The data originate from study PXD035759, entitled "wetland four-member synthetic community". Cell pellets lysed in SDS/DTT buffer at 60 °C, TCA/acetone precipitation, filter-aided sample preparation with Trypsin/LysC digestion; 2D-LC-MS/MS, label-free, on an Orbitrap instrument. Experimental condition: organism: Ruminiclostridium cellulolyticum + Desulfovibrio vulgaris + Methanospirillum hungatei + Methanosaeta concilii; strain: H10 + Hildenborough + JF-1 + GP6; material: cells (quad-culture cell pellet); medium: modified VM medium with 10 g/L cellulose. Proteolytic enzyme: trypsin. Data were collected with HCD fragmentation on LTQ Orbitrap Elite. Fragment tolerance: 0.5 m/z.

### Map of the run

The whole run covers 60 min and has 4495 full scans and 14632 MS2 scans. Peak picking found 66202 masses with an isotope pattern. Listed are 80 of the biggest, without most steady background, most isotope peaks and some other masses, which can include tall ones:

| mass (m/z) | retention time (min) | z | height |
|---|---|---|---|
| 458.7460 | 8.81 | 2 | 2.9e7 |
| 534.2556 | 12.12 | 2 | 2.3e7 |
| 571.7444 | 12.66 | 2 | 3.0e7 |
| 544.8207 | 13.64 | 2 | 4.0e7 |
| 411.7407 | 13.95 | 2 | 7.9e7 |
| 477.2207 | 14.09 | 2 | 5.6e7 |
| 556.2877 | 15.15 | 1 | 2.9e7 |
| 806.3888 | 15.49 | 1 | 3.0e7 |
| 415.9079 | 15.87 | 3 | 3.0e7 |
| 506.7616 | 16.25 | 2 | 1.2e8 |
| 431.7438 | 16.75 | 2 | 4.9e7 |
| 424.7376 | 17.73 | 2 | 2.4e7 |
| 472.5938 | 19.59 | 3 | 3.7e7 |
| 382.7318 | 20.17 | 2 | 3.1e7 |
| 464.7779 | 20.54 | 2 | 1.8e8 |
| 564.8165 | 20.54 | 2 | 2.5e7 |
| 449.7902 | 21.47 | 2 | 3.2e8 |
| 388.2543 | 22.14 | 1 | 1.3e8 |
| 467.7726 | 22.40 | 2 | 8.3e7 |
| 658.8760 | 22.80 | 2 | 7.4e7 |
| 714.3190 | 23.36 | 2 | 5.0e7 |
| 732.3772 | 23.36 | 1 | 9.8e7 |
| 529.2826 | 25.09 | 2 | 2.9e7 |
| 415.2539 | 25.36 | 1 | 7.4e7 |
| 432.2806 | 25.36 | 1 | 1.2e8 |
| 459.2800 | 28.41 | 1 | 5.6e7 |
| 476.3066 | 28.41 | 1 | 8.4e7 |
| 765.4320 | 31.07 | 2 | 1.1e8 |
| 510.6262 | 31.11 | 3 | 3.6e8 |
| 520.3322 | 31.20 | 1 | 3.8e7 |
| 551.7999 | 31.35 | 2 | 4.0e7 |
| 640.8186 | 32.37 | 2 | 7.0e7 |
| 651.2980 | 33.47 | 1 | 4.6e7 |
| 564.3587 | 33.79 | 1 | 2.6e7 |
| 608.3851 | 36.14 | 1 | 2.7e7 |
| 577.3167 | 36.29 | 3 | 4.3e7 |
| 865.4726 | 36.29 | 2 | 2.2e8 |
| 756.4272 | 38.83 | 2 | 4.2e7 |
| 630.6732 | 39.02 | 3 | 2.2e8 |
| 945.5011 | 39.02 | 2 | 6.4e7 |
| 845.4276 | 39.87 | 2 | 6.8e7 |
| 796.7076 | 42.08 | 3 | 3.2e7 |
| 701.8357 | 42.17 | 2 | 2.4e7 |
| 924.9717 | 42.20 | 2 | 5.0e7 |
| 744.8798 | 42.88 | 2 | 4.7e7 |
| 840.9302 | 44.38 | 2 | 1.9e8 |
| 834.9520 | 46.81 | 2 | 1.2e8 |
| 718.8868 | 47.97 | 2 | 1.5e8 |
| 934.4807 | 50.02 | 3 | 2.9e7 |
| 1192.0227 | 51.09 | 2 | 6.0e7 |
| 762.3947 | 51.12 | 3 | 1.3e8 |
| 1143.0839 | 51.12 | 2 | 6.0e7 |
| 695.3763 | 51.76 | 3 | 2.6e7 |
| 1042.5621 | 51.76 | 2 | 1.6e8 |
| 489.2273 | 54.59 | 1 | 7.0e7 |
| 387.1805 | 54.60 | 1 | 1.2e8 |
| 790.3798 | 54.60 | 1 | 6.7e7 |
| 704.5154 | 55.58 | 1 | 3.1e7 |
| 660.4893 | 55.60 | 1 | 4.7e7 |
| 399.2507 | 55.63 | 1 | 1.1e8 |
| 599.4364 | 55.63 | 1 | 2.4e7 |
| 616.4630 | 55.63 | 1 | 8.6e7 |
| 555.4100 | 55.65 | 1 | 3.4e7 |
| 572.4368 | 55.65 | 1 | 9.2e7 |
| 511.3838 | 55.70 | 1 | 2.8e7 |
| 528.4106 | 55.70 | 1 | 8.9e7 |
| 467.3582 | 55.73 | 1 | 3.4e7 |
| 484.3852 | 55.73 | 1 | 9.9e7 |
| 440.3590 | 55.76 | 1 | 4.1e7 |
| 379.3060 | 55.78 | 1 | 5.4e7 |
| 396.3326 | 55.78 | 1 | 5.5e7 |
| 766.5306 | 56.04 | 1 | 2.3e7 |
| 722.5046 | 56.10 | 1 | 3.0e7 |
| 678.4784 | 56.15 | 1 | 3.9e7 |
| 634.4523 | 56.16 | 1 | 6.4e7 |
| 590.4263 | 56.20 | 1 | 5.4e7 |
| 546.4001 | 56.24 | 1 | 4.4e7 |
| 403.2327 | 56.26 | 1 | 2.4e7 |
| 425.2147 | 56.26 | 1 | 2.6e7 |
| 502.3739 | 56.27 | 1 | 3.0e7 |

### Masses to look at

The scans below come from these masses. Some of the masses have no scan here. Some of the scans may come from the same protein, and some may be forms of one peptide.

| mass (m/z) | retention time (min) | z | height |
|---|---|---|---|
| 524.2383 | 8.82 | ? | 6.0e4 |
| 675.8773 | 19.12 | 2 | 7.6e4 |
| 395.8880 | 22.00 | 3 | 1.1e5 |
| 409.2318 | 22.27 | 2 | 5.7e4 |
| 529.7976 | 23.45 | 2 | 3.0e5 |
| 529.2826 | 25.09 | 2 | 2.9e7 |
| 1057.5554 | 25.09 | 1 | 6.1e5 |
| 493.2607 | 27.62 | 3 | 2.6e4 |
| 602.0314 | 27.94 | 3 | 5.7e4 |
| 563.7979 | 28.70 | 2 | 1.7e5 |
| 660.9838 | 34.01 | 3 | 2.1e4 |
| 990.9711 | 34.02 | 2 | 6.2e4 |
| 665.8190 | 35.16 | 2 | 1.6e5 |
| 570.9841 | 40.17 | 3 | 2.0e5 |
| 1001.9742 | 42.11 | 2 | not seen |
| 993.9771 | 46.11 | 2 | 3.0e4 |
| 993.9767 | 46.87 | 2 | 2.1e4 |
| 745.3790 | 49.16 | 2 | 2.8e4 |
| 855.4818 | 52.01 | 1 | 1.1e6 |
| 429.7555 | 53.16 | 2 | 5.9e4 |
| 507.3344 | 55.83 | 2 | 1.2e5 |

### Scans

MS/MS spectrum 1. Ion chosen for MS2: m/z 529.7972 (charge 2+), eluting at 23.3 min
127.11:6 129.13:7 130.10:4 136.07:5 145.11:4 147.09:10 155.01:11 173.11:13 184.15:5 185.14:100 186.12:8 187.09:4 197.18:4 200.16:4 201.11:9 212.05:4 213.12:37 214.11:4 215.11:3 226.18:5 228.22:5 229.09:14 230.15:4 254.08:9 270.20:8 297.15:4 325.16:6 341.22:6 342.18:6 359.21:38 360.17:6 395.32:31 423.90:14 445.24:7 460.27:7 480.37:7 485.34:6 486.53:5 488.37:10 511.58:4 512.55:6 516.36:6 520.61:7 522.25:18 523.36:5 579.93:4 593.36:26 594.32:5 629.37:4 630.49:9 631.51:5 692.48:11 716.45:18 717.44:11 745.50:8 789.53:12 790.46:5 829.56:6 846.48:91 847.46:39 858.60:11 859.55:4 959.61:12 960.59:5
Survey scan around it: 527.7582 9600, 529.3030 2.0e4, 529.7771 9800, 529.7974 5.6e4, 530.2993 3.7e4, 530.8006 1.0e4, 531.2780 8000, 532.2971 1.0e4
Possible identities:
#1 VLGPVAYPDK, firm
Source protein: Acetate--CoA ligase (acsA, F4BX06, Methanothrix soehngenii)
Labelled peaks: y1-H2O = 129.13; imm Y = 136.07; y1 = 147.09; a2 = 185.14; b2 = 213.12; b3 = 270.20; y5^2+ = 297.15; y3-H2O = 341.22; y3-NH3 = 342.18; y3 = 359.21; y3 isotope = 360.17; y7^2+ = 395.32; y8^2+ = 423.90; y9^2+ = 480.37; y4 = 522.25; y4 isotope = 523.36; y5 = 593.36; y5 isotope = 594.32; y6 = 692.48; y7 = 789.53; y7 isotope = 790.46; y8 = 846.48; y8 isotope = 847.46; y9 = 959.61; y9 isotope = 960.59

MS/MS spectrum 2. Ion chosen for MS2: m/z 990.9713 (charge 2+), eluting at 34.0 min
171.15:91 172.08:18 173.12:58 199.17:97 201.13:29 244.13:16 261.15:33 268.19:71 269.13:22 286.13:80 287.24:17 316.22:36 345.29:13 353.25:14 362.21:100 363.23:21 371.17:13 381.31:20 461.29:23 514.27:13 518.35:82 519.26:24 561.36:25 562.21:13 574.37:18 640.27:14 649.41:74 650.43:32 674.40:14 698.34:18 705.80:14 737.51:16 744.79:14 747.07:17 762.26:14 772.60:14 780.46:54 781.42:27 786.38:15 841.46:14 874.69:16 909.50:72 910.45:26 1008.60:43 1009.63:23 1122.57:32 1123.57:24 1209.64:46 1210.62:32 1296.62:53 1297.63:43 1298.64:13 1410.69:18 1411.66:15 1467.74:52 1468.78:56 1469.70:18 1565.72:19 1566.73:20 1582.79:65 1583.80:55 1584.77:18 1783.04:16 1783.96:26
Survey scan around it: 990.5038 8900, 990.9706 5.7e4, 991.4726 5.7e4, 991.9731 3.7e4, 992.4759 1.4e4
Possible identities:
#1 VVSIDGNSSNVEMMGVTNK, firm
Source protein: Hydrogenase assembly chaperone hypC/hupF (Ccel_0463, B8I6F3)
Labelled peaks: a2 = 171.15; b2 = 199.17; y2-NH3 = 244.13; y2 = 261.15; b3-H2O = 268.19; b3 = 286.13; y3-NH3 = 345.29; y3 = 362.21; y3 isotope = 363.23; b4-H2O = 381.31; y4 = 461.29; b5 = 514.27; y5 = 518.35; y5 isotope = 519.26; y6 = 649.41; y6 isotope = 650.43; y13^2+ = 705.80; b8 = 772.60; y7 = 780.46; y7 isotope = 781.42; b9-H2O = 841.46; y8 = 909.50; y8 isotope = 910.45; y9 = 1008.60; y9 isotope = 1009.63; y10 = 1122.57; y10 isotope = 1123.57; y11 = 1209.64; y11 isotope = 1210.62; y12 = 1296.62; y12 isotope = 1297.63; y13 = 1410.69; y13 isotope = 1411.66; y14 = 1467.74; y14 isotope = 1468.78; y15-NH3 = 1565.72; y15-NH3 isotope = 1566.73; y15 = 1582.79; y15 isotope = 1583.80; y17 = 1783.04

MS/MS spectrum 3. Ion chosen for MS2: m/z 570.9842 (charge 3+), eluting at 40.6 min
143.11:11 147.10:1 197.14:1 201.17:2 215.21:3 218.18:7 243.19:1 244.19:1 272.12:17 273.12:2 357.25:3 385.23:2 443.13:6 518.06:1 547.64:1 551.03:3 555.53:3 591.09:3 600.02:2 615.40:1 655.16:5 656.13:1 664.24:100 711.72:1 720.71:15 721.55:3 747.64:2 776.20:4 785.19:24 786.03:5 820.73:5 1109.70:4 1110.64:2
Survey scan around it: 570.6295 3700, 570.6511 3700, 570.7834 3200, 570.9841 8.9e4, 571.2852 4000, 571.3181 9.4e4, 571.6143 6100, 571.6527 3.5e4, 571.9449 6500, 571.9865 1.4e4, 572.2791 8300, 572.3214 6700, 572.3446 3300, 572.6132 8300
Possible identities:
#1 AAEIPEAIRKGIEDAK, firm
Source protein: Small ribosomal subunit protein uS5 (rpsE, B8I7Z6)
Labelled peaks: b2 = 143.11; y1 = 147.10; y2 = 218.18; b3 = 272.12; a4 = 357.25; b4 = 385.23; y12^3+ = 443.13; y10^2+ = 551.03; y12^2+ = 664.24; y13^2+ = 720.71; y14^2+ = 785.19; y15^2+ = 820.73

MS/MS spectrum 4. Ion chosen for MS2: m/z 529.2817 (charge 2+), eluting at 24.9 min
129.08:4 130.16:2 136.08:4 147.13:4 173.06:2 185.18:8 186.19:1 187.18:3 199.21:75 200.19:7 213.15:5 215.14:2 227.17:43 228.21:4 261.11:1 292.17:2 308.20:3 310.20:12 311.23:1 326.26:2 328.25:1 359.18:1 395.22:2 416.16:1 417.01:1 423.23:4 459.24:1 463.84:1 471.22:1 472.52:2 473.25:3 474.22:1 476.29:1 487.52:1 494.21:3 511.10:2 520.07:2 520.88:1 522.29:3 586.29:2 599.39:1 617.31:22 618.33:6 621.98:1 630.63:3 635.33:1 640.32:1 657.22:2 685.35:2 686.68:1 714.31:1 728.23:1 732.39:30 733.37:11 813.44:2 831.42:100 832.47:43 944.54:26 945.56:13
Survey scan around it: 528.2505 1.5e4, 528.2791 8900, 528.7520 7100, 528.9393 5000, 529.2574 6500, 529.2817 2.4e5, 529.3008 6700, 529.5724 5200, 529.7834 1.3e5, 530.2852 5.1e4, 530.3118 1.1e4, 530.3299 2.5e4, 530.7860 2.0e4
Possible identities:
#1 ILVDSGYYK, firm
Source protein: Putative solute-binding component of ABC transporter (Ccel_1987, B8I3J2)
Labelled peaks: y1-H2O = 129.08; imm Y = 136.08; y1 = 147.13; a2 = 199.21; b2 = 227.17; b3-H2O = 308.20; y2 = 310.20; b4-H2O = 423.23; y3 = 473.25; y3 isotope = 474.22; y5 = 617.31; y5 isotope = 618.33; y6 = 732.39; y6 isotope = 733.37; y7 = 831.42; y7 isotope = 832.47; y8 = 944.54; y8 isotope = 945.56

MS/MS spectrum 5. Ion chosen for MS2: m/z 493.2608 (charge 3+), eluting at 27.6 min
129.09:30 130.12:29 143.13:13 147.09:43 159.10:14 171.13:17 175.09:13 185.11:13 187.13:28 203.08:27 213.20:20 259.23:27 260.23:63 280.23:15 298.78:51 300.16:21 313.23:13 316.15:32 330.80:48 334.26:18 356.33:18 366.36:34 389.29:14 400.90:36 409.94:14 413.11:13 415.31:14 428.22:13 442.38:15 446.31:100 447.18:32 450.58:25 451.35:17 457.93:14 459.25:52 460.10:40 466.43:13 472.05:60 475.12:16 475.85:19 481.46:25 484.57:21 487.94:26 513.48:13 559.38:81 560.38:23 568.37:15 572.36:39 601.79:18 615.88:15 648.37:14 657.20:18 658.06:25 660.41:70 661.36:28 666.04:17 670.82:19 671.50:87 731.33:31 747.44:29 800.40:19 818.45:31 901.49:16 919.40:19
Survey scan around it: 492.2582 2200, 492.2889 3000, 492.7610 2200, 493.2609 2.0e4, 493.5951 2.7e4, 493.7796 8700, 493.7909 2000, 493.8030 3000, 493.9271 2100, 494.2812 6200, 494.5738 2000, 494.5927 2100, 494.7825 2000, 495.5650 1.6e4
Possible identities:
#1 M[Oxidation]QRIDASTLGELK, firm
Source protein: Small ribosomal subunit protein uS5 (rpsE, B8I7Z6)
Labelled peaks: y1-H2O = 129.09; y1 = 147.09; y2 = 260.23; y5^2+ = 280.23; y6^2+ or b5^2+ = 330.80; b6^2+ = 366.36; y3 = 389.29; y8^2+ or b7^2+ = 409.94; y4 = 446.31; y4 isotope = 447.18; y5 = 559.38; y5 isotope = 560.38; y6 = 660.41; y6 isotope = 661.36; y12^2+ = 666.04; b6 = 731.33; y7 = 747.44; y8 or b7 = 818.45; b8-H2O = 901.49; b8 = 919.40

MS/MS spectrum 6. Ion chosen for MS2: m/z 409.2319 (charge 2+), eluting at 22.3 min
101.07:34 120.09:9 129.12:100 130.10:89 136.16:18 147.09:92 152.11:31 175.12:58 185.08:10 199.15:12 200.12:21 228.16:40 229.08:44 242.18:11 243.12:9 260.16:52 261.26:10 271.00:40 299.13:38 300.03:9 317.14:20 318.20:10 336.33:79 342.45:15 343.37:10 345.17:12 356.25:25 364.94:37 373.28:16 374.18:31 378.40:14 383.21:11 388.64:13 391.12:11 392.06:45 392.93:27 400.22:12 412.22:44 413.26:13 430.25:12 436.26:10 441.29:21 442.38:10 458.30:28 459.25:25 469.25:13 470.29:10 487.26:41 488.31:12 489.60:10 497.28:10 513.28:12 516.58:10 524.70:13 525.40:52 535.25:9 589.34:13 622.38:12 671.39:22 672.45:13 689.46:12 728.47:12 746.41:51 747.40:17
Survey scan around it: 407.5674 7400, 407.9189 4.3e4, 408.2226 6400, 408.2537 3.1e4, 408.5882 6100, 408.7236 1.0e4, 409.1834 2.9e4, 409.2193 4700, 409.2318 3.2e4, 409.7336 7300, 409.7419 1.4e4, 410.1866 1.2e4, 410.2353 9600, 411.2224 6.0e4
Possible identities: unknown

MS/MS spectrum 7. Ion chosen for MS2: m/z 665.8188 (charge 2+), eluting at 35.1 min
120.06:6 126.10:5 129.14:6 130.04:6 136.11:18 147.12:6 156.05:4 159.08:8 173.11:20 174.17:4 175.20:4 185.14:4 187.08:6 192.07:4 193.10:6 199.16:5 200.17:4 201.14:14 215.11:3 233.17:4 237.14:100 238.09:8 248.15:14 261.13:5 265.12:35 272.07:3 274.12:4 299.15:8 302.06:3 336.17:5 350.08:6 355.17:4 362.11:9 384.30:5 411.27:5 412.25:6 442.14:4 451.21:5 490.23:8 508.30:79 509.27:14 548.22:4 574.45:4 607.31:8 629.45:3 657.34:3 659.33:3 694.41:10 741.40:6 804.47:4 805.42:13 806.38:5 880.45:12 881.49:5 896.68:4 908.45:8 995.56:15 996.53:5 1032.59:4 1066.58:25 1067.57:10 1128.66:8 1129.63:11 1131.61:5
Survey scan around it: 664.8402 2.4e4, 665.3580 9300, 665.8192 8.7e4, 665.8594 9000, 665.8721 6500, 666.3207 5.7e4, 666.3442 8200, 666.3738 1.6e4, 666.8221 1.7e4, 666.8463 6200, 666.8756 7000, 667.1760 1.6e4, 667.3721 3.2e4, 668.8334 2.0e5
Possible identities:
#1 TYADWSVPYTK, firm
Source protein: Acetate--CoA ligase (acsA, F4BX06, Methanothrix soehngenii)
Labelled peaks: y1-H2O = 129.14; imm Y = 136.11; y1 = 147.12; imm W = 159.08; a2 = 237.14; y2 = 248.15; b2 = 265.12; b3 = 336.17; y3 = 411.27; b4 = 451.21; y4-H2O = 490.23; y4 = 508.30; y4 isotope = 509.27; y5 = 607.31; y6 = 694.41; b7-H2O = 805.42; b7-H2O isotope = 806.38; y7 = 880.45; y7 isotope = 881.49; y8 = 995.56; y8 isotope = 996.53; y9 = 1066.58; y9 isotope = 1067.57

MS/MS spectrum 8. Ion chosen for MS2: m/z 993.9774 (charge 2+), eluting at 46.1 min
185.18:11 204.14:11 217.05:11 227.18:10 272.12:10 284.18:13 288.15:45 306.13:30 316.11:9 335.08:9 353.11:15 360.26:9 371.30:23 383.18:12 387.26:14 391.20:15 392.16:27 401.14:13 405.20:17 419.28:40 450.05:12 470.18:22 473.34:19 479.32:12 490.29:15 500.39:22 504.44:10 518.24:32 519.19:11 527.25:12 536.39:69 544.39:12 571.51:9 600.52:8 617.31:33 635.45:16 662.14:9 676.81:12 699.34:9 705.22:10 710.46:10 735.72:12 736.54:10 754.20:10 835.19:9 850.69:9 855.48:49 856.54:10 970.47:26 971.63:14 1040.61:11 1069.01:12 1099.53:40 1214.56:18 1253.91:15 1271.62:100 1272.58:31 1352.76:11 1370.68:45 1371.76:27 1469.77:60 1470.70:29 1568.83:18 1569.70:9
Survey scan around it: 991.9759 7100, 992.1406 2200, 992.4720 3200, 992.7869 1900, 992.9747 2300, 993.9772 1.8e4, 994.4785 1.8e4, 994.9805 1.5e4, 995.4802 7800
Possible identities:
#1 FSALVVVGDEN[Deamidated]GYVGSGMGK, firm
Source protein: Small ribosomal subunit protein uS5 (rpsE, B8I7Z6)
Labelled peaks: y2 = 204.14; b3-H2O = 288.15; b3 = 306.13; a4 = 391.20; y4 = 392.16; b4 = 419.28; y5 = 479.32; a5 = 490.29; b5-H2O = 500.39; b5 = 518.24; b5 isotope = 519.19; y6 = 536.39; b6 = 617.31; y7 = 635.45; y9 = 855.48; y9 isotope = 856.54; y10 = 970.47; y10 isotope = 971.63; y11 = 1099.53; y12 = 1214.56; y13 = 1271.62; y13 isotope = 1272.58; b13 = 1352.76; y14 = 1370.68; y14 isotope = 1371.76; y15 = 1469.77; y15 isotope = 1470.70; y16 = 1568.83; y16 isotope = 1569.70

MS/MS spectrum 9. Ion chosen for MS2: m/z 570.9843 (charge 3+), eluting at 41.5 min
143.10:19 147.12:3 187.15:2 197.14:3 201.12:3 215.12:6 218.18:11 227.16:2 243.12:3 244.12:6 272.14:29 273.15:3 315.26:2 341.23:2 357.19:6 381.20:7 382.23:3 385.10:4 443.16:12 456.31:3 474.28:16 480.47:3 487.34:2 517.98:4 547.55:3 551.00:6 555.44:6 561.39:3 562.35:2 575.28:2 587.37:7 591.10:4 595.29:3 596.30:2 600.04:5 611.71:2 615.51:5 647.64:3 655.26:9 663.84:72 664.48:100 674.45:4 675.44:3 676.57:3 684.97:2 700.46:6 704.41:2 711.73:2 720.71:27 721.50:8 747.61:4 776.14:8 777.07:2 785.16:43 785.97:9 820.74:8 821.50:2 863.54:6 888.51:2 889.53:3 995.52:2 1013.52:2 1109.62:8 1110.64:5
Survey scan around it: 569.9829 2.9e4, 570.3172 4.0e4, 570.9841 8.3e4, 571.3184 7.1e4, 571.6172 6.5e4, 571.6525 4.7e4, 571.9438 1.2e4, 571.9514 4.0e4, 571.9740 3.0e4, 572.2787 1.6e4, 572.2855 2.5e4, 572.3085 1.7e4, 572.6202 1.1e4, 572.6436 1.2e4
Same precursor as scan 3. Shared peaks include scan 3's y1, y2, y10^2+, y12^2+, y12^3+, y13^2+, y14^2+ and y15^2+.
Possible identities:
#1 AAEIPEAIRKGIEDAK, firm
Source protein: Small ribosomal subunit protein uS5 (rpsE, B8I7Z6)
Labelled peaks: b2 = 143.10; y1 = 147.12; y2-NH3 = 201.12; y2 = 218.18; a3 = 244.12; b3 = 272.14; y3-H2O = 315.26; b4 = 385.10; y12^3+ = 443.16; y10^2+ = 551.00; y5 = 575.28; y11^2+ = 615.51; y12-H2O^2+ or y12-NH3^2+ = 655.26; y12^2+ = 663.84; y13^2+ = 720.71; b14^2+ = 747.61; y14-H2O^2+ = 776.14; y14^2+ = 785.16; y15^2+ = 820.74

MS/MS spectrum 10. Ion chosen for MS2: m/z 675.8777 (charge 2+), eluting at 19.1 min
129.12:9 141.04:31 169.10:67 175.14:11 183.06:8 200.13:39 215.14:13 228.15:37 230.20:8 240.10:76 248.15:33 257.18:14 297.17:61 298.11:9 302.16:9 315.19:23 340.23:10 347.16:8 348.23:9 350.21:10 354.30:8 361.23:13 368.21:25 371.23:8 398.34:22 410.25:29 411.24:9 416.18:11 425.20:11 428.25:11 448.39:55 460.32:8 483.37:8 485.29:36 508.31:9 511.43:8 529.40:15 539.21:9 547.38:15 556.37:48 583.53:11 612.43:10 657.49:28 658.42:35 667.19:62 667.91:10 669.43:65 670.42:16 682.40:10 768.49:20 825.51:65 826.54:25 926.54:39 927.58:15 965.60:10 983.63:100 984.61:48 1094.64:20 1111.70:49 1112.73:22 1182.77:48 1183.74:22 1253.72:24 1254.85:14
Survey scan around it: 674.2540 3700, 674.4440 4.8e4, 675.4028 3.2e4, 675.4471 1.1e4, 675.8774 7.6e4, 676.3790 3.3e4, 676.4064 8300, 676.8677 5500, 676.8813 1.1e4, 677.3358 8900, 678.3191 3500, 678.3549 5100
Possible identities:
#1 PAAQGTGVIAGGPVR, firm
Source protein: Small ribosomal subunit protein uS5 (rpsE, B8I7Z6)
Labelled peaks: a2 = 141.04; b2 = 169.10; y1 = 175.14; b3 = 240.10; y2-NH3 = 257.18; a4 = 340.23; b4-H2O = 350.21; y3-NH3 = 354.30; b4 = 368.21; y3 = 371.23; y4-H2O = 410.25; b5 = 425.20; y4 = 428.25; y5 = 485.29; b6-H2O = 508.31; y6 = 556.37; p-H2O^2+ = 667.19; y7 = 669.43; y7 isotope = 670.42; b8 = 682.40; y8 = 768.49; y9 = 825.51; y9 isotope = 826.54; y10 = 926.54; y10 isotope = 927.58; y11-H2O = 965.60; y11 = 983.63; y11 isotope = 984.61; y12-NH3 = 1094.64; y12 = 1111.70; y12 isotope = 1112.73; y13 = 1182.77; y13 isotope = 1183.74; y14 = 1253.72; y14 isotope = 1254.85

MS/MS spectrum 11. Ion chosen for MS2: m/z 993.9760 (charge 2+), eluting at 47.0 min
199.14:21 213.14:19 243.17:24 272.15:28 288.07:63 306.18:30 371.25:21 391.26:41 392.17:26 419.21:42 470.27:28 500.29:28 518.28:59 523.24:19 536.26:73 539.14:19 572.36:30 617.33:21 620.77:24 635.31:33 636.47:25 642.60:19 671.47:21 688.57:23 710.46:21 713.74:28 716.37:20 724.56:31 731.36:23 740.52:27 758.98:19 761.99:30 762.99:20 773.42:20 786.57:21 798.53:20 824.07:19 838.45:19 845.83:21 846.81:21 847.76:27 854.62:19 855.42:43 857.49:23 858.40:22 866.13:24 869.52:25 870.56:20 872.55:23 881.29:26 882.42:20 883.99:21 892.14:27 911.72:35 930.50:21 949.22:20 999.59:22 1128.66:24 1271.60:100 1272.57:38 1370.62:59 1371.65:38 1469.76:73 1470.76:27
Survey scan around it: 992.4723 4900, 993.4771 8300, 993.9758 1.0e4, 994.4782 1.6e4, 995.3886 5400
The same precursor as scan 8. The peaks in common include that scan's b6, y4, y6, y7, y9, y13, y14 and y15.
Possible identities:
#1 FSALVVVGDEN[Deamidated]GYVGSGMGK, good
Source protein: Small ribosomal subunit protein uS5 (rpsE, B8I7Z6)
Labelled peaks: b3-H2O = 288.07; b3 = 306.18; a4 = 391.26; y4 = 392.17; b4 = 419.21; b5-H2O = 500.29; b5 = 518.28; y6 = 536.26; b6 = 617.33; y7 = 635.31; b7 = 716.37; b8 = 773.42; y8 = 798.53; y9-NH3 = 838.45; y9 = 855.42; b10-H2O = 999.59; y13 = 1271.60; y13 isotope = 1272.57; y14 = 1370.62; y14 isotope = 1371.65; y15 = 1469.76; y15 isotope = 1470.76

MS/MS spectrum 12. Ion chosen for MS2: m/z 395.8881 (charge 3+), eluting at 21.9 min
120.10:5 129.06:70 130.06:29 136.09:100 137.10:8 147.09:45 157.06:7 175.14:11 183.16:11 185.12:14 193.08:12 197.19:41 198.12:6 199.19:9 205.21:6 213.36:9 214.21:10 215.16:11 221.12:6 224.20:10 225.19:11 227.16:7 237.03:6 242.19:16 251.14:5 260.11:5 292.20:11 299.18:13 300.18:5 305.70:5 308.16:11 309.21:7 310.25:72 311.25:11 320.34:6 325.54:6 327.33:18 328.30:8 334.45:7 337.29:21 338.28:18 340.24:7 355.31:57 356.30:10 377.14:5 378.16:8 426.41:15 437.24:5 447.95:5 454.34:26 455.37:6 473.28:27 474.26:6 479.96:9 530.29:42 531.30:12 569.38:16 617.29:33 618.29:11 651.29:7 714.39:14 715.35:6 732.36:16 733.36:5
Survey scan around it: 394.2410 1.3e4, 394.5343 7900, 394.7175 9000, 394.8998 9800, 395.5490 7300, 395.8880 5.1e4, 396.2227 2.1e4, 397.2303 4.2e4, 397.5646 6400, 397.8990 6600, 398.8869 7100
Relative to scan 4, this peptide measures about 128.09 Da heavier. Recurring here: that scan's y1, y2, y3, y5 and y6. Moved by the same mass: that scan's b2 to 355.31 (b3 here).
Possible identities:
#1 KILVDSGYYK, firm
Source protein: Putative solute-binding component of ABC transporter (Ccel_1987, B8I3J2)
Labelled peaks: y1-H2O = 129.06; imm Y = 136.09; y1 = 147.09; a2 = 214.21; b2-H2O = 224.20; b2-NH3 = 225.19; b2 = 242.19; y2-H2O = 292.20; y2 = 310.25; a3 = 327.33; b3-H2O = 337.29; b3 = 355.31; b3 isotope = 356.30; a4 = 426.41; b4 = 454.34; b4 isotope = 455.37; y3 = 473.28; y3 isotope = 474.26; y4 = 530.29; y4 isotope = 531.30; b5 = 569.38; y5 = 617.29; y5 isotope = 618.29; y6 = 732.36; y6 isotope = 733.36

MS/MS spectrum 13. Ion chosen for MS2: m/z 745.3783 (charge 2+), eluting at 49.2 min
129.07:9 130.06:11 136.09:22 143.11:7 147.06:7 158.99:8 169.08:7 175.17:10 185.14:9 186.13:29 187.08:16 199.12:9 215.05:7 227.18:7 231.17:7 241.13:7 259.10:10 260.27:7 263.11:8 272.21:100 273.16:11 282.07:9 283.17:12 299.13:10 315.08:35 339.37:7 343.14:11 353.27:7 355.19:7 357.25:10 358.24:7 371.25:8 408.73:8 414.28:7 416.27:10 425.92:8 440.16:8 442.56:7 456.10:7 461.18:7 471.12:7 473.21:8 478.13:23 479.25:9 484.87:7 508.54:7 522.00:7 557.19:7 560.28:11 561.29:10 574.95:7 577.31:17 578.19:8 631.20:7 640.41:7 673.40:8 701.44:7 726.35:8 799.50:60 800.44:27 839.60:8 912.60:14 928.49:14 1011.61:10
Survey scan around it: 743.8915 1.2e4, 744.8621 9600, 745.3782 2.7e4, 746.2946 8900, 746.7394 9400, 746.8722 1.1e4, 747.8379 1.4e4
Possible identities: no peptide assigned

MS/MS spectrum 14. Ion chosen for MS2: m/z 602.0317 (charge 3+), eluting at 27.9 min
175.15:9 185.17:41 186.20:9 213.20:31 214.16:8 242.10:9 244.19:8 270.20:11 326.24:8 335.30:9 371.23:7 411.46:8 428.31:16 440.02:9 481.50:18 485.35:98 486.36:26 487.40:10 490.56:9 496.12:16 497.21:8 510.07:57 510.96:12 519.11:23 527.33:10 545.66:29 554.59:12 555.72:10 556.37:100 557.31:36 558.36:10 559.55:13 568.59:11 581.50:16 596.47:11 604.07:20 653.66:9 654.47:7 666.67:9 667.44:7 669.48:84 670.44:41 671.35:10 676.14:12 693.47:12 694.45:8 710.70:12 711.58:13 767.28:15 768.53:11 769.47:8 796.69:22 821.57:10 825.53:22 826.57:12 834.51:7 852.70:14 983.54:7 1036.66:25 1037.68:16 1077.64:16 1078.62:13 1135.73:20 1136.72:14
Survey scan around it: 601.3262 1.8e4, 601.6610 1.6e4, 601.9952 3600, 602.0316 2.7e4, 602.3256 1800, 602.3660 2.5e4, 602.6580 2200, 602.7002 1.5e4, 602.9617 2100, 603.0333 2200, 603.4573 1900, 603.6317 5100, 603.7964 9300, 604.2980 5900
Against scan 10, this peptide measures about 453.33 Da heavier. Shared peaks include scan 10's y3, y4, y5, y6, y7, y8, y9 and y11. Moved by the same mass: scan 10's b3 to 693.47 (b7 here), b4 to 821.57 (b8 here), b8 to 1135.73 (b12 here).
Possible identities:
#1 VLIKPAAQGTGVIAGGPVR, firm
Source protein: Small ribosomal subunit protein uS5 (rpsE, B8I7Z6)
Labelled peaks: y1 = 175.15; a2 = 185.17; b2 = 213.20; b3 = 326.24; y7^2+ = 335.30; y3 = 371.23; b8^2+ = 411.46; y4 = 428.31; b9^2+ = 440.02; b10-H2O^2+ = 481.50; y5 = 485.35; y5 isotope = 486.36; b10^2+ = 490.56; b11-H2O^2+ = 510.07; b11^2+ = 519.11; y6 = 556.37; y6 isotope = 557.31; b12-H2O^2+ = 559.55; b12^2+ = 568.59; y7 = 669.48; y7 isotope = 670.44; y15^2+ = 676.14; b7 = 693.47; y8 = 768.53; y17^2+ = 796.69; b8 = 821.57; y9 = 825.53; y9 isotope = 826.57; y11 = 983.54; b11 = 1036.66; b11 isotope = 1037.68; b12 = 1135.73; b12 isotope = 1136.72

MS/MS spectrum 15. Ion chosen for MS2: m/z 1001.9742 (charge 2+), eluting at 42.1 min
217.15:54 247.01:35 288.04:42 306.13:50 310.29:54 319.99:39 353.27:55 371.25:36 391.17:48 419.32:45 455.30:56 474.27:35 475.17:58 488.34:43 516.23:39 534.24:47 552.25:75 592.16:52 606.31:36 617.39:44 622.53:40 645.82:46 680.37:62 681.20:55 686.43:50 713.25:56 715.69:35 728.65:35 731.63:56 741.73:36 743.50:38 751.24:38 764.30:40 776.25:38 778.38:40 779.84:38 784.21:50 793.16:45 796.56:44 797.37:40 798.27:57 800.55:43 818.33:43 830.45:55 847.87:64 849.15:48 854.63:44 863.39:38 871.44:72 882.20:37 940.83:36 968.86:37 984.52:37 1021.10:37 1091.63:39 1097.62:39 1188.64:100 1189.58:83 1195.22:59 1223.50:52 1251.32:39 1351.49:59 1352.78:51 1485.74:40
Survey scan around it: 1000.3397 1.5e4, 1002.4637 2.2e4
Relative to scan 8, the neutral mass is about 15.99 Da heavier. Shared peaks include that scan's b3, b4 and b6. Shifted by that mass: that scan's y6 to 552.25, y9 to 871.44, y15 to 1485.74.
Possible identities:
#1 FSALVVVGDEN[Deamidated]GYVGSGM[Oxidation]GK, fair
Source protein: Small ribosomal subunit protein uS5 (rpsE, B8I7Z6), if the peptide is right
Labelled peaks: b2-H2O = 217.15; b3 = 306.13; b4 = 419.32; y6 = 552.25; b6 = 617.39; y15^2+ = 743.50; y16^2+ = 793.16; y9 = 871.44; y15 = 1485.74

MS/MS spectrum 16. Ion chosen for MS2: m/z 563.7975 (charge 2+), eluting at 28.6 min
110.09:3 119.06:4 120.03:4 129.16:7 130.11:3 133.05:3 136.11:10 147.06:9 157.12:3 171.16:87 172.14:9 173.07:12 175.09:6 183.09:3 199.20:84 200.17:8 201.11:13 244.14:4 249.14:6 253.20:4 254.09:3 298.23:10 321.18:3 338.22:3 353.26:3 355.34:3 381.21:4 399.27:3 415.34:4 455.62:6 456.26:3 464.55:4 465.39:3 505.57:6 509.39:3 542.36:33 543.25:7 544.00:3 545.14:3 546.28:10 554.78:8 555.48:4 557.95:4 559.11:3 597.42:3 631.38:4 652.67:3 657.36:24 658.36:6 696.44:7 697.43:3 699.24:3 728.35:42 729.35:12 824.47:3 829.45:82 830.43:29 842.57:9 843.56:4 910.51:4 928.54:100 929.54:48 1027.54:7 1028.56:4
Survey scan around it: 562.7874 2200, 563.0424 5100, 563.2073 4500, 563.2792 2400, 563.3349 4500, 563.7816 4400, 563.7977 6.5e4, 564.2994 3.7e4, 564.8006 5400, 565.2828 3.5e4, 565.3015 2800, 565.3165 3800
Possible identities:
#1 VVVTADGFYR, firm
Source protein: Acetate--CoA ligase (acsA, F4BX06, Methanothrix soehngenii)
Labelled peaks: imm Y = 136.11; y1-H2O = 157.12; a2 = 171.16; y1 = 175.09; b2 = 199.20; b3 = 298.23; y2-NH3 = 321.18; y2 = 338.22; b4-H2O = 381.21; b4 = 399.27; y7^2+ = 415.34; y4 = 542.36; y4 isotope = 543.25; p-H2O^2+ = 554.78; y5 = 657.36; y5 isotope = 658.36; y6 = 728.35; y6 isotope = 729.35; y7 = 829.45; y7 isotope = 830.43; y8-H2O = 910.51; y8 = 928.54; y8 isotope = 929.54; y9 = 1027.54; y9 isotope = 1028.56

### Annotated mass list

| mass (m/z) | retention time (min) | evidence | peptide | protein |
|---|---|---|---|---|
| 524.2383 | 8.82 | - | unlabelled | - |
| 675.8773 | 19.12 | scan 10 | PAAQGTGVIAGGPVR | rpsE |
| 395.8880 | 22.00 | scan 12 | KILVDSGYYK | Putative solute-binding component of ABC transporter (B8I3J2) |
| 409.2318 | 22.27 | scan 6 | unlabelled | - |
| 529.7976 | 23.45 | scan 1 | VLGPVAYPDK | acsA |
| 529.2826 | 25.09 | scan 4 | ILVDSGYYK | Putative solute-binding component of ABC transporter (B8I3J2) |
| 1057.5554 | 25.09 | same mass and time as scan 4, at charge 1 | ILVDSGYYK | Putative solute-binding component of ABC transporter (B8I3J2) |
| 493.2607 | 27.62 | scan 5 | M[Oxidation]QRIDASTLGELK | rpsE |
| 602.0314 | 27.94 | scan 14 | VLIKPAAQGTGVIAGGPVR | rpsE |
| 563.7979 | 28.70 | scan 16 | VVVTADGFYR | acsA |
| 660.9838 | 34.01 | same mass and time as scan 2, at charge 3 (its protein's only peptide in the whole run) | VVSIDGNSSNVEMMGVTNK | Hydrogenase assembly chaperone hypC/hupF (B8I6F3) (rests on one peptide) |
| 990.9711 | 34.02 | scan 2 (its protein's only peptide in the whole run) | VVSIDGNSSNVEMMGVTNK | Hydrogenase assembly chaperone hypC/hupF (B8I6F3) (rests on one peptide) |
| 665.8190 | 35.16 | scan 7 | TYADWSVPYTK | acsA |
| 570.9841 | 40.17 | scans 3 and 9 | AAEIPEAIRKGIEDAK | rpsE |
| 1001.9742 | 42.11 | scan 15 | FSALVVVGDEN[Deamidated]GYVGSGM[Oxidation]GK (uncertain) | rpsE, if the peptide is right |
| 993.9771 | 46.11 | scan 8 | FSALVVVGDEN[Deamidated]GYVGSGMGK | rpsE |
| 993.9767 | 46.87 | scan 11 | FSALVVVGDEN[Deamidated]GYVGSGMGK | rpsE |
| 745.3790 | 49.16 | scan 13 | unlabelled | - |
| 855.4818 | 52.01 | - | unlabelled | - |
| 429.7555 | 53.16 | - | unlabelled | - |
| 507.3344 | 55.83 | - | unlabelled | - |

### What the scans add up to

- Scans 1, 7 and 16: 3 peptides of Acetate--CoA ligase (acsA, F4BX06, Methanothrix soehngenii). These scans cover residues 62-72, 198-207 and 603-612 of its 661 residues.
- Scans 3, 5, 8, 9, 10, 11 and 14: 5 peptides of Small ribosomal subunit protein uS5 (rpsE, B8I7Z6). These scans cover residues 1-13, 34-69 and 95-113 of its 167 residues. Scan 15 may belong here too.
- Scans 4 and 12: 2 peptides of Putative solute-binding component of ABC transporter (Ccel_1987, B8I3J2). These scans cover residues 364-373 of its 378 residues.